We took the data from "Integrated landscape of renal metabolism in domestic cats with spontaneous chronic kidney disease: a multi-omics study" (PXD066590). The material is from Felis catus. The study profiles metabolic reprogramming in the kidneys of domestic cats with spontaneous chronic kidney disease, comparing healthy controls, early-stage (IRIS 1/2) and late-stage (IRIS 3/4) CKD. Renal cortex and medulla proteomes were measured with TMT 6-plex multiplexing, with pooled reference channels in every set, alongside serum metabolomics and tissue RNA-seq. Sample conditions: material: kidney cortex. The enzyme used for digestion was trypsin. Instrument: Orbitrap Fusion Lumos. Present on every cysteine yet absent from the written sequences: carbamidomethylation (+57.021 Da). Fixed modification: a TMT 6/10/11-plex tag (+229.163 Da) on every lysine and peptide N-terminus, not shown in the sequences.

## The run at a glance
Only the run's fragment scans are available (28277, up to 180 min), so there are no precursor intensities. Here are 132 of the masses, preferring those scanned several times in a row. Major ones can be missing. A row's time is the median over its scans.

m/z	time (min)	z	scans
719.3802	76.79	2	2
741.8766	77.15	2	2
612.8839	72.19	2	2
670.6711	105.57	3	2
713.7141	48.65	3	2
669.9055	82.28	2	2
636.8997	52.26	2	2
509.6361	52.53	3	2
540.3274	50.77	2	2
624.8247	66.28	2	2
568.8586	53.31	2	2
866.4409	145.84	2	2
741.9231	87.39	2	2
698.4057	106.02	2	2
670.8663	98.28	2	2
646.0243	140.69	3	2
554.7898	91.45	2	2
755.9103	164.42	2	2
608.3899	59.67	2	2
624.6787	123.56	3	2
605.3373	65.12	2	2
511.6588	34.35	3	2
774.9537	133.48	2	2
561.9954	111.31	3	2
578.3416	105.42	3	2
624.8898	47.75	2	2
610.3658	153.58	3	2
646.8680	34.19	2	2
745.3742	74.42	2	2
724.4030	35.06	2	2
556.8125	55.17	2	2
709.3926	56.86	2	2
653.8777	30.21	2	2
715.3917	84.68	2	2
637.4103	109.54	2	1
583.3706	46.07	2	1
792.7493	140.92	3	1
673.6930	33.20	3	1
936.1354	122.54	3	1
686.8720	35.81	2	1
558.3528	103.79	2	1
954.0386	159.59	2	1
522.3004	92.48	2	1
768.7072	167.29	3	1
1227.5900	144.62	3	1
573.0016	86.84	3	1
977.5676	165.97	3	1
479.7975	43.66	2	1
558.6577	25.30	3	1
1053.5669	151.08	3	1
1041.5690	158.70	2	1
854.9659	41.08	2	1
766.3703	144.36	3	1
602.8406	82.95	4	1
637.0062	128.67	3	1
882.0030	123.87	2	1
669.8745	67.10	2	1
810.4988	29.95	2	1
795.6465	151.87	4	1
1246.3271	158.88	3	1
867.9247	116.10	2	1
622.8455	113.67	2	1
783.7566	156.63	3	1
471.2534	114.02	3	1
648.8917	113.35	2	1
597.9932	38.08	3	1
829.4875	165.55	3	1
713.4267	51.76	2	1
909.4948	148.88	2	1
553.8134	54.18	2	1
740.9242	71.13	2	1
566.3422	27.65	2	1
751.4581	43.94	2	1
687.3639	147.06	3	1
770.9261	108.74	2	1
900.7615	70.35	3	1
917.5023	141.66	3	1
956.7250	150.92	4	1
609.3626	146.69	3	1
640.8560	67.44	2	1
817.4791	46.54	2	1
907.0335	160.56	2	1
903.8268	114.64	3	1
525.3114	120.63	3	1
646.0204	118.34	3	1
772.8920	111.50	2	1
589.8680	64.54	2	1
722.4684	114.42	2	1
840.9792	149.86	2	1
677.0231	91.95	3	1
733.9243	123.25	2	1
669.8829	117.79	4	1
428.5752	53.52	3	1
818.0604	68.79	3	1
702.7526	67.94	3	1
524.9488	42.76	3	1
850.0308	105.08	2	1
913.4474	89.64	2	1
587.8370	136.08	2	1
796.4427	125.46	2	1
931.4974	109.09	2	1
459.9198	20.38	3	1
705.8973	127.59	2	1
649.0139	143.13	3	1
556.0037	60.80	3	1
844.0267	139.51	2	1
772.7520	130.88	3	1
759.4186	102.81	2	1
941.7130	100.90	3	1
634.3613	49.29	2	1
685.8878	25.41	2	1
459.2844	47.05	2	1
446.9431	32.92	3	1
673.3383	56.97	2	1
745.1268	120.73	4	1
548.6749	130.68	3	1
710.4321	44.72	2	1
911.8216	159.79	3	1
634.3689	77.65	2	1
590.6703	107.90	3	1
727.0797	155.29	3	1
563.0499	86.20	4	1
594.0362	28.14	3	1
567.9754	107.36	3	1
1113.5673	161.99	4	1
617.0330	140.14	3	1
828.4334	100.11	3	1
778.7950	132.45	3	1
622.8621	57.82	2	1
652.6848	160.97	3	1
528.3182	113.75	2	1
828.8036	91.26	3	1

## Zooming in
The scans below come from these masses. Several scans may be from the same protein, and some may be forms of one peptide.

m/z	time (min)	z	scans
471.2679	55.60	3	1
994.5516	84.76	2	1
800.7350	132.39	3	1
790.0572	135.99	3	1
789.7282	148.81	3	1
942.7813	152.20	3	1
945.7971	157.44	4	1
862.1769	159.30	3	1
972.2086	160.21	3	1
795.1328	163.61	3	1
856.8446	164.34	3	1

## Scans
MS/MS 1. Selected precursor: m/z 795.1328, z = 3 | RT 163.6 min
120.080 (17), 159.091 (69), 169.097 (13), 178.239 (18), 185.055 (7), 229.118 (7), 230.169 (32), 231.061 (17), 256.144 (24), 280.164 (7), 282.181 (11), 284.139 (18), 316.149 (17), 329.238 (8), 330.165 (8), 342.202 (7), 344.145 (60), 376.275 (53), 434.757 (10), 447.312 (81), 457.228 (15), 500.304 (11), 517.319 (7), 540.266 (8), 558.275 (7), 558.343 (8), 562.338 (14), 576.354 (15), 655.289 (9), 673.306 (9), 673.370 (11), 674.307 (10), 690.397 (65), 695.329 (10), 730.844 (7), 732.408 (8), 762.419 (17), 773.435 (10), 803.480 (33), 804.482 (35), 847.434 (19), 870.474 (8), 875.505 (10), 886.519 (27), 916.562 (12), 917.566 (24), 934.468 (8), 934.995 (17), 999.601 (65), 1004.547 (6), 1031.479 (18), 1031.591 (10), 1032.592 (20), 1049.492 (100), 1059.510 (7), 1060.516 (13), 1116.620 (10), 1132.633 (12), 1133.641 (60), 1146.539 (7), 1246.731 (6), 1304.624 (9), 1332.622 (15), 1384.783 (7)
Likeliest peptide: QLSQSLLPAIVELAEDAK (0.99)
Source protein: Protein phosphatase 2 scaffold subunit Aalpha (PPP2R1A, A0ABI8AHM3)
Annotated peaks: 230.169 = intact tag | 282.181 = int LPA | 342.202 = int IVE | 376.275 = y1 | 447.312 = y2 | 558.343 = b3 | 562.338 = y3 | 673.370 = y4-H2O | 762.419 = y5 | 773.435 = b5 | 875.505 = y6 | 886.519 = b6 | 999.601 = b7 | 1004.547 = y7 | 1384.783 = y11

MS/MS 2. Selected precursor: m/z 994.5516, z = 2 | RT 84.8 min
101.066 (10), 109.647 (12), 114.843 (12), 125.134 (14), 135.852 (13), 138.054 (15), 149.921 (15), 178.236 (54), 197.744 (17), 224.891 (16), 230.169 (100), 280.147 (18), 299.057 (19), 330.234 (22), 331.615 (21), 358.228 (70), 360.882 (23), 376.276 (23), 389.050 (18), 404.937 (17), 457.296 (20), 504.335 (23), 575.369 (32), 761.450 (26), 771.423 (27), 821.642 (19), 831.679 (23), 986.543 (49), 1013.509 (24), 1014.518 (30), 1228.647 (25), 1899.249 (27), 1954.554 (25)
Likeliest peptide: QVGQENQLTWAQK (0.99)
Source protein: maleylacetoacetate isomerase (GSTZ1, A0ABI7ZNH4)
Annotated peaks: 230.169 = intact tag | 330.234 = a1 | 358.228 = b1 | 376.276 = y1 | 457.296 = b2 | 504.335 = y2 | 575.369 = y3 | 761.450 = y4 | 771.423 = b5 | 1013.509 = b7 | 1014.518 = b7 isotope

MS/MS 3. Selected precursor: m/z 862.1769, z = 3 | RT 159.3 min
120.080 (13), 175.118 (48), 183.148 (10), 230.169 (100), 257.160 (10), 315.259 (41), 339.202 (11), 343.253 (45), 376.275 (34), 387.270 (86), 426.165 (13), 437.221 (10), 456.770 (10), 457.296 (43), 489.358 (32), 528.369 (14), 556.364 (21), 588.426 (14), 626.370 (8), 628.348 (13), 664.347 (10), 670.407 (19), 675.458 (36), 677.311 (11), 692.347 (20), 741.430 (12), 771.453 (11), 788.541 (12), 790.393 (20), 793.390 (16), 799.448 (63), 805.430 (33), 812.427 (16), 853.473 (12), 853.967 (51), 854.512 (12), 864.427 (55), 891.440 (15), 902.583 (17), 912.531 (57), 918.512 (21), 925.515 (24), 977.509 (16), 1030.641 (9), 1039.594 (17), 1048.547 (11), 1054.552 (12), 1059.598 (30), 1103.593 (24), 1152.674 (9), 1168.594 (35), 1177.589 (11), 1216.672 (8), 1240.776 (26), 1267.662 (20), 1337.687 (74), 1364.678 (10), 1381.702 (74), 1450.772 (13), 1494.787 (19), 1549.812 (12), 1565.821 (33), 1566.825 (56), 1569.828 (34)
Likeliest peptide: M(ox)ISDLIAGGIQPLQNLSVLK (0.99)
Source protein: maleylacetoacetate isomerase (GSTZ1, A0ABI7ZNH4)
Annotated peaks: 230.169 = intact tag | 376.275 = y1 | 489.358 = y2 | 588.426 = y3 | 628.348 = b4-CH4SO | 664.347 = a4 | 675.458 = y4 | 692.347 = b4 | 741.430 = b5-CH4SO | 788.541 = y5 | 805.430 = b5 | 854.512 = b6-CH4SO | 902.583 = y6 | 918.512 = b6 | 1030.641 = y7 | 1039.594 = y18-NH3++ | 1103.593 = b9 | 1152.674 = b10-CH4SO | 1216.672 = b10 | 1240.776 = y9

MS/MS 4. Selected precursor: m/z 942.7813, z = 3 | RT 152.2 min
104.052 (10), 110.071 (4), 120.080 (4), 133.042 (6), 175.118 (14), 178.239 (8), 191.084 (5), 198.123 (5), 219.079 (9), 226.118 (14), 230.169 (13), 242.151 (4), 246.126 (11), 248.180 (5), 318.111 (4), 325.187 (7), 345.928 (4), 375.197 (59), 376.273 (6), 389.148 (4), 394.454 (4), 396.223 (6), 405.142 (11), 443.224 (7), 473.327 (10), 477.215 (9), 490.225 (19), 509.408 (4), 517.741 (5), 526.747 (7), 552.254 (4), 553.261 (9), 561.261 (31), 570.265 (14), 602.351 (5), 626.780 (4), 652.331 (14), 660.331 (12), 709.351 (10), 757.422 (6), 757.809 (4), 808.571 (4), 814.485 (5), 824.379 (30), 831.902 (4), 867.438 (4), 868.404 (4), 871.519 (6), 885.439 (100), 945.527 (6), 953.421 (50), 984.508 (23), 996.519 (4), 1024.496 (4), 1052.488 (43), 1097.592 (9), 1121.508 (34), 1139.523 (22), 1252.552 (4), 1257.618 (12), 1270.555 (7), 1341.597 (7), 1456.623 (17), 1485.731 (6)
Likeliest peptide: YCVGDEVSMADLCLVPQVAN(deam)AER (0.99)
Source protein: maleylacetoacetate isomerase (GSTZ1, A0ABI7ZNH4)
Annotated peaks: 104.052 = imm M | 133.042 = imm C(cam) | 175.118 = y1 | 191.084 = int SM-CO | 198.123 = int PQ-CO | 219.079 = int SM | 226.118 = int PQ | 230.169 = intact tag | 318.111 = int MAD | 325.187 = int VPQ | 375.197 = y3 | 389.148 = int DLC | 396.223 = int PQVA | 405.142 = int SMAD | 443.224 = y8++ | 490.225 = y4 | 553.261 = b2 | 561.261 = y5 | 652.331 = b3 | 660.331 = y6 | 709.351 = b4 | 824.379 = b5 | 885.439 = y8 | 953.421 = b6 | 984.508 = y9 | 1024.496 = a7 | 1052.488 = b7 | 1097.592 = y10 | 1121.508 = b8-H2O | 1139.523 = b8 | 1252.552 = b9-H2O | 1257.618 = y11 | 1270.555 = b9 | 1341.597 = b10 | 1456.623 = b11 | 1485.731 = y13

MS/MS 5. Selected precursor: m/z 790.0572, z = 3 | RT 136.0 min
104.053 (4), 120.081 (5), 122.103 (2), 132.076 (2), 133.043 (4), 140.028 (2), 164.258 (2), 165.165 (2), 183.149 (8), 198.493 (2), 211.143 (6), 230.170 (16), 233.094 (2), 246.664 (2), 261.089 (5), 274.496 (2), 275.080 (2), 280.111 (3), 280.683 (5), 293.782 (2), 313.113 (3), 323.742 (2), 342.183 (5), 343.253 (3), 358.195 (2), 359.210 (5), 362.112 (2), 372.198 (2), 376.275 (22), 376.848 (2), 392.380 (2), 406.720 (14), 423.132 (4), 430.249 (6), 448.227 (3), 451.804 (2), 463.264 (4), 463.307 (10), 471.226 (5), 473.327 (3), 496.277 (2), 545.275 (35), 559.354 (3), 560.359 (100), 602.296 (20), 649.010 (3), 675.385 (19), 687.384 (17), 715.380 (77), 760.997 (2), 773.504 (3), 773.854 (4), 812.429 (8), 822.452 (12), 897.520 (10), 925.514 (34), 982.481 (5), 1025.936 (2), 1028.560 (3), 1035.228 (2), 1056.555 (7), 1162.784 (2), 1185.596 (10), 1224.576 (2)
Likeliest peptide: EAN(deam)GLPIMESNCFDPSK (0.99)
Source protein: NADH dehydrogenase [ubiquinone] 1 beta subcomplex subunit 11, mitochondrial (NDUFB11, A0ABI7W8C7)
Annotated peaks: 104.053 = imm M | 120.081 = imm F | 133.043 = imm C(cam) | 183.149 = int LP-CO | 211.143 = int LP | 230.170 = intact tag | 233.094 = int ME-CO | 261.089 = int ME | 275.080 = int NC | 280.683 = y3++ | 342.183 = int PIM | 359.210 = b1 | 362.112 = int SNC | 376.275 = y1 | 423.132 = int CFD | 430.249 = b2 | 463.307 = y2 | 471.226 = int PIME | 545.275 = b3 | 560.359 = y3 | 602.296 = b4 | 675.385 = y4 | 687.384 = a5 | 715.380 = b5 | 812.429 = b6 | 822.452 = y5 | 897.520 = a7 | 925.514 = b7 | 982.481 = y6 | 1028.560 = a8 | 1056.555 = b8 | 1185.596 = b9

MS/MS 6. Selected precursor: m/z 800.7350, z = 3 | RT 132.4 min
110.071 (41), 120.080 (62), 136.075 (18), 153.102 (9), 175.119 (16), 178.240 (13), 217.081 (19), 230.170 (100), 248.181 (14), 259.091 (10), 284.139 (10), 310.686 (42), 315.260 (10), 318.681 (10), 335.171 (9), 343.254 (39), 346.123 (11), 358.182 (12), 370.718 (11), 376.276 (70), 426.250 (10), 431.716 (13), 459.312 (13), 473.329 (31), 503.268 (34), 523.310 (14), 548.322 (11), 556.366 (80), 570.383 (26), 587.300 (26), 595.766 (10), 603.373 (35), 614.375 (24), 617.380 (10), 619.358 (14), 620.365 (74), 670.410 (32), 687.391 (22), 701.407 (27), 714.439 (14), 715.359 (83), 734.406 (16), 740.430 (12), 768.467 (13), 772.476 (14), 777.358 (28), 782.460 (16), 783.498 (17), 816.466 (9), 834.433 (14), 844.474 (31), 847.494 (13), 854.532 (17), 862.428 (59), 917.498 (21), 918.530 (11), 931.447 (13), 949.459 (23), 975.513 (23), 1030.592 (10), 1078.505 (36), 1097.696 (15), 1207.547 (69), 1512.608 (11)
Likeliest peptide: DGGQQFSEEFQALNPM(ox)K (0.99)
Source protein: maleylacetoacetate isomerase (GSTZ1, A0ABI7ZNH4)
Annotated peaks: 120.080 = imm F | 230.170 = intact tag | 310.686 = y3++ | 346.123 = int SEE | 376.276 = y1 | 459.312 = y2-CH4SO | 523.310 = y2 | 556.366 = y3-CH4SO | 587.300 = b4 | 620.365 = y3 | 670.410 = y4-CH4SO | 715.359 = b5 | 734.406 = y4 | 783.498 = y5-CH4SO | 834.433 = a6 | 847.494 = y5 | 854.532 = y6-CH4SO | 862.428 = b6 | 918.530 = y6 | 931.447 = b7-H2O | 949.459 = b7 | 1078.505 = b8 | 1207.547 = b9

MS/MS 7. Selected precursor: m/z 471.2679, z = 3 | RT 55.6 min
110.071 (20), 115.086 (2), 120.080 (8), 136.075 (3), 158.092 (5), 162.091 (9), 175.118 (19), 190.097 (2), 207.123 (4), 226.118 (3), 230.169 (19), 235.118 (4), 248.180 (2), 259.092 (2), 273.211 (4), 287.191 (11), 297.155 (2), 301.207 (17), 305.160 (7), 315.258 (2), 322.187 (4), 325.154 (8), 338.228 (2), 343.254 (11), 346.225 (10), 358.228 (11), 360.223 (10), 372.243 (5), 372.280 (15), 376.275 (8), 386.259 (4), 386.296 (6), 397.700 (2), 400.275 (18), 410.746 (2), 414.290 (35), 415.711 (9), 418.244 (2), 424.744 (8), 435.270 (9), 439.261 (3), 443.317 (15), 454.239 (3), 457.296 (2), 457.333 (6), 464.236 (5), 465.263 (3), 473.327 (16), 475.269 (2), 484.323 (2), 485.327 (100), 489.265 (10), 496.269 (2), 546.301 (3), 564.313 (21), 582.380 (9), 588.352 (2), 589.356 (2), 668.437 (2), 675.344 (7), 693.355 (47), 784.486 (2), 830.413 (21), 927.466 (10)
Likeliest peptide: ALAPHEELFR (0.99)
Source protein: Evolutionarily conserved signaling intermediate in Toll pathway, mitochondrial (ECSIT, A0ABI7ZU16)
Annotated peaks: 110.071 = imm H | 120.080 = imm F | 158.092 = y1-NH3 | 175.118 = y1 | 207.123 = int PH-CO | 230.169 = intact tag | 235.118 = int PH | 259.092 = int EE | 273.211 = a1 | 301.207 = b1 | 305.160 = y2-NH3 | 322.187 = y2 | 360.223 = b5++ | 386.296 = a2 | 414.290 = b2 | 415.711 = y6++ | 418.244 = y3-NH3 | 424.744 = b6++ | 435.270 = y3 | 457.333 = a3 | 464.236 = y7++ | 465.263 = parent-H2O+++ | 485.327 = b3 | 489.265 = b7++ | 546.301 = y4-H2O | 564.313 = y4 | 582.380 = b4 | 675.344 = y5-H2O | 693.355 = y5 | 830.413 = y6 | 927.466 = y7

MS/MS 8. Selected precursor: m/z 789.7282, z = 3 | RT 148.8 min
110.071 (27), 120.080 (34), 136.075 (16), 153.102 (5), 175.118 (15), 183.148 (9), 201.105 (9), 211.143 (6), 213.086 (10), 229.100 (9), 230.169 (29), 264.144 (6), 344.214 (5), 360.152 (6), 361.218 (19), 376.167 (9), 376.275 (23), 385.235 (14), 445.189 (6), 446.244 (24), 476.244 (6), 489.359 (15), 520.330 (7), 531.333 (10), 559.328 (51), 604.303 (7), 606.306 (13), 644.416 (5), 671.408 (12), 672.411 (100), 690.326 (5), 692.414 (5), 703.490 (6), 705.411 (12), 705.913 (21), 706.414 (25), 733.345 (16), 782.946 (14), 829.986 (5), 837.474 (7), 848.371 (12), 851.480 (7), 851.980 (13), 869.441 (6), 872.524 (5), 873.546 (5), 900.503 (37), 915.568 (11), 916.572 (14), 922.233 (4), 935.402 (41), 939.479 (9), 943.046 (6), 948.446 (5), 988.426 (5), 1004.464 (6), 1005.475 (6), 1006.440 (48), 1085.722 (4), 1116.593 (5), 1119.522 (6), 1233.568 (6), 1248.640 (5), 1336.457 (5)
Likeliest peptide: SEIIPMFSNLASDEQDSVR (0.99)
Source protein: Protein phosphatase 2 scaffold subunit Aalpha (PPP2R1A, A0ABI8AHM3)
Annotated peaks: 120.080 = imm F | 175.118 = y1 | 183.148 = int IP-CO | 201.105 = int PM-CO | 211.143 = int IP | 229.100 = int PM | 230.169 = intact tag | 361.218 = y3 | 376.167 = int PMF | 446.244 = b2 | 476.244 = y4 | 531.333 = a3 | 559.328 = b3 | 604.303 = y5 | 644.416 = a4 | 672.411 = b4 | 690.326 = int PMFSNL | 733.345 = y6 | 848.371 = y7 | 900.503 = b6 | 935.402 = y8 | 988.426 = y9-H2O | 1006.440 = y9 | 1116.593 = b8-H2O | 1119.522 = y10 | 1233.568 = y11 | 1248.640 = b9

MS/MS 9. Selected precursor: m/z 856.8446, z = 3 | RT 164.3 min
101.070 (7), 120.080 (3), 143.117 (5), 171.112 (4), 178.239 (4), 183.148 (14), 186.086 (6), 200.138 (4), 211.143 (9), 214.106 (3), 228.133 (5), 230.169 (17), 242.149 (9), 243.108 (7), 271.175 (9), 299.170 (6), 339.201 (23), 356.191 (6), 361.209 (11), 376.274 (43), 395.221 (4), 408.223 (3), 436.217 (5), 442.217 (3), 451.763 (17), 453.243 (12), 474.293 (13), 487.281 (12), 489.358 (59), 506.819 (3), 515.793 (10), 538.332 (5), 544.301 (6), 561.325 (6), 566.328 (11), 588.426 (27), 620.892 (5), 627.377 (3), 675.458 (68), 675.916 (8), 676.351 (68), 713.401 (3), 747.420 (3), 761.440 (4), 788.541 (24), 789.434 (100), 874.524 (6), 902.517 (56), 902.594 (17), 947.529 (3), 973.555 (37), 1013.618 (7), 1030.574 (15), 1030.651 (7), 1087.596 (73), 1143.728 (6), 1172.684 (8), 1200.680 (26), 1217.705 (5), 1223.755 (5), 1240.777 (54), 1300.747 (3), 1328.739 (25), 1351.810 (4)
Compared with scan 3, this peptide measures about 16.00 Da lighter. The peaks in common include scan 3's y1, y2, y3, y4, y5 and y9. Moved by the same mass: that scan's b4 to 676.351, b5 to 789.434, b6 to 902.517, b9 to 1087.596, b10 to 1200.680.
Likeliest peptide: MISDLIAGGIQPLQNLSVLK (0.99)
Source protein: maleylacetoacetate isomerase (GSTZ1, A0ABI7ZNH4)
Annotated peaks: 101.070 = imm Q | 143.117 = int GI-CO | 171.112 = int GI | 183.148 = int PL-CO | 186.086 = int AGG | 200.138 = int NL-CO | 211.143 = int PL | 228.133 = int NL | 230.169 = intact tag | 242.149 = int IQ | 243.108 = int QN | 299.170 = int GIQ | 339.201 = int IQP | 356.191 = int LQN | 361.209 = b1 | 376.274 = y1 | 453.243 = int PLQN | 474.293 = b2 | 489.358 = y2 | 506.819 = y7-H2O++ | 561.325 = b3 | 566.328 = int PLQNL | 588.426 = y3 | 620.892 = y9++ | 675.458 = y4 | 675.916 = y10-H2O++ | 676.351 = b4 | 761.440 = a5 | 788.541 = y5 | 789.434 = b5 | 874.524 = a6 | 902.517 = b6 | 973.555 = b7 | 1013.618 = y7-NH3 | 1030.574 = b8 | 1087.596 = b9 | 1143.728 = y8 | 1172.684 = a10 | 1200.680 = b10 | 1223.755 = y9-NH3 | 1240.777 = y9 | 1300.747 = a11 | 1328.739 = b11 | 1351.810 = y10-NH3

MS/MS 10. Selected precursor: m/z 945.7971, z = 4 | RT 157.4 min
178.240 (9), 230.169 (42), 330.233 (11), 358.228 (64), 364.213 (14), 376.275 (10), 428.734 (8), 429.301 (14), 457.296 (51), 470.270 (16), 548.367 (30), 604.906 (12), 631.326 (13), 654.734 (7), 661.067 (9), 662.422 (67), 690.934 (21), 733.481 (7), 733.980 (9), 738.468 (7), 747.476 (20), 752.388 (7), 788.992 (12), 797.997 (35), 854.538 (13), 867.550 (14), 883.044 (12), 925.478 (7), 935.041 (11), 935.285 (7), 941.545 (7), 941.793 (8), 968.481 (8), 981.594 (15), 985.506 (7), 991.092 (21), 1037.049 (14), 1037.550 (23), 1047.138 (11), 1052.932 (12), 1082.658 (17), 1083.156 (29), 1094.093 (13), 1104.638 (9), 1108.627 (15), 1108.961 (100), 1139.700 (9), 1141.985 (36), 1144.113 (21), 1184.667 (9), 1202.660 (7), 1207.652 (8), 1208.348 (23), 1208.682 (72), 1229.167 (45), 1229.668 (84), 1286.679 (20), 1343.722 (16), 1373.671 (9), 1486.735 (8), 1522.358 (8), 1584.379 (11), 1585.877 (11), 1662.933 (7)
Likeliest peptide: QVPALKIDGITIGQSLAIIEYLEETRPTPR (0.99)
Source protein: maleylacetoacetate isomerase (GSTZ1, A0ABI7ZNH4)
Annotated peaks: 230.169 = intact tag | 330.233 = a1 | 358.228 = b1 | 364.213 = y6++ | 428.734 = y7++ | 429.301 = a2 | 457.296 = b2 | 470.270 = y4 | 548.367 = b6++ | 604.906 = b7++ | 631.326 = y10++ | 662.422 = b8++ | 690.934 = b9++ | 738.468 = b5 | 747.476 = b10++ | 752.388 = y12++ | 788.992 = b11-H2O++ | 797.997 = b11++ | 854.538 = b12++ | 867.550 = int PALKID | 883.044 = b13++ | 941.545 = parent-NH3++++ | 941.793 = parent-NH3++++ isotope | 968.481 = y8-NH3 | 981.594 = b15-H2O++ | 985.506 = y8 | 1037.049 = y18++ | 1037.550 = y18++ isotope | 1047.138 = b16++ | 1082.658 = b17++ | 1083.156 = b17++ isotope | 1108.627 = y28+++ | 1144.113 = y20++ | 1229.167 = y22++ | 1229.668 = y22++ isotope | 1286.679 = y23++ | 1373.671 = y11-NH3 | 1486.735 = y12-NH3

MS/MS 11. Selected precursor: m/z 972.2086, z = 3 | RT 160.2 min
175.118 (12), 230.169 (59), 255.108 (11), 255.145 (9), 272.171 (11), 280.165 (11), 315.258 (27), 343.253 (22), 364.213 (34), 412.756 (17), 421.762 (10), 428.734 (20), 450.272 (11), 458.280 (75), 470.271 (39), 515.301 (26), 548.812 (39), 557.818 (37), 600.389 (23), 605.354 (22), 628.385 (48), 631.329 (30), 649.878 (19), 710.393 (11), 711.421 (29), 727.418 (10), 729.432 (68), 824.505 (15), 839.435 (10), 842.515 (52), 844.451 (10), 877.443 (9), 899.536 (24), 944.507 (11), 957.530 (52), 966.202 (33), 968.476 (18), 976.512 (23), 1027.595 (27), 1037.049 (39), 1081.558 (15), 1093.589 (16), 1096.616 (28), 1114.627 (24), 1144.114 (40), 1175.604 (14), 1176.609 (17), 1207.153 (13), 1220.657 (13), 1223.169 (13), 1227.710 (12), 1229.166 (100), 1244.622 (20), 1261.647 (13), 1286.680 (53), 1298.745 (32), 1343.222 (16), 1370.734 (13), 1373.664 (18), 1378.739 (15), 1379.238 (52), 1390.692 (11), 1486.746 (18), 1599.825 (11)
Against scan 10, this peptide measures about 865.56 Da lighter. The peaks in common include that scan's y4, y6++, y7++, y10++, y18++, y20++, y22++ and y23++.
Likeliest peptide: IDGITIGQSLAIIEYLEETRPTPR (0.99)
Source protein: maleylacetoacetate isomerase (GSTZ1, A0ABI7ZNH4)
Annotated peaks: 175.118 = y1 | 230.169 = intact tag | 255.145 = y2-NH3 | 272.171 = y2 | 315.258 = a1 | 343.253 = b1 | 364.213 = y6++ | 428.734 = y7++ | 458.280 = b2 | 470.271 = y4 | 515.301 = b3 | 600.389 = a4 | 628.385 = b4 | 631.329 = y10++ | 710.393 = y6-NH3 | 711.421 = b5-H2O | 727.418 = y6 | 729.432 = b5 | 824.505 = b6-H2O | 839.435 = y7-NH3 | 842.515 = b6 | 844.451 = y14++ | 899.536 = b7 | 944.507 = y16++ | 966.202 = parent-H2O+++ | 968.476 = y8-NH3 | 1027.595 = b8 | 1037.049 = y18++ | 1081.558 = y9-NH3 | 1093.589 = y19++ | 1096.616 = b9-H2O | 1114.627 = b9 | 1144.114 = y20++ | 1220.657 = y22-NH3++ | 1223.169 = b20++ | 1227.710 = b10 | 1229.166 = y22++ | 1244.622 = y10-NH3 | 1261.647 = y10 | 1286.680 = y23++ | 1298.745 = b11 | 1373.664 = y11-NH3 | 1390.692 = y11 | 1486.746 = y12-NH3 | 1599.825 = y13-NH3

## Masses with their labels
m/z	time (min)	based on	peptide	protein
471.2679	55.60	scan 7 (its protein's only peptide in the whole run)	ALAPHEELFR	ECSIT (rests on one peptide)
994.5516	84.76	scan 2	QVGQENQLTWAQK	GSTZ1
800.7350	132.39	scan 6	DGGQQFSEEFQALNPM(ox)K	GSTZ1
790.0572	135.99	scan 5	EAN(deam)GLPIMESNCFDPSK	NDUFB11
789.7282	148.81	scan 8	SEIIPMFSNLASDEQDSVR	PPP2R1A
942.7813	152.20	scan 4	YCVGDEVSMADLCLVPQVAN(deam)AER	GSTZ1
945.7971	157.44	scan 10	QVPALKIDGITIGQSLAIIEYLEETRPTPR	GSTZ1
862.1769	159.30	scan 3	M(ox)ISDLIAGGIQPLQNLSVLK	GSTZ1
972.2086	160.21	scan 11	IDGITIGQSLAIIEYLEETRPTPR	GSTZ1
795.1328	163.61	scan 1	QLSQSLLPAIVELAEDAK	PPP2R1A
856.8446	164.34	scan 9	MISDLIAGGIQPLQNLSVLK	GSTZ1

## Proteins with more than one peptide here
- Scans 1 and 8: 2 peptides of Protein phosphatase 2 scaffold subunit Aalpha (PPP2R1A, A0ABI8AHM3). These scans cover residues 203-221 and 399-416 of its 604 residues.
- Scans 2, 3, 4, 6, 9, 10 and 11: 6 peptides of maleylacetoacetate isomerase (GSTZ1, A0ABI7ZNH4). These scans cover residues 42-88, 102-134 and 154-176 of its 217 residues.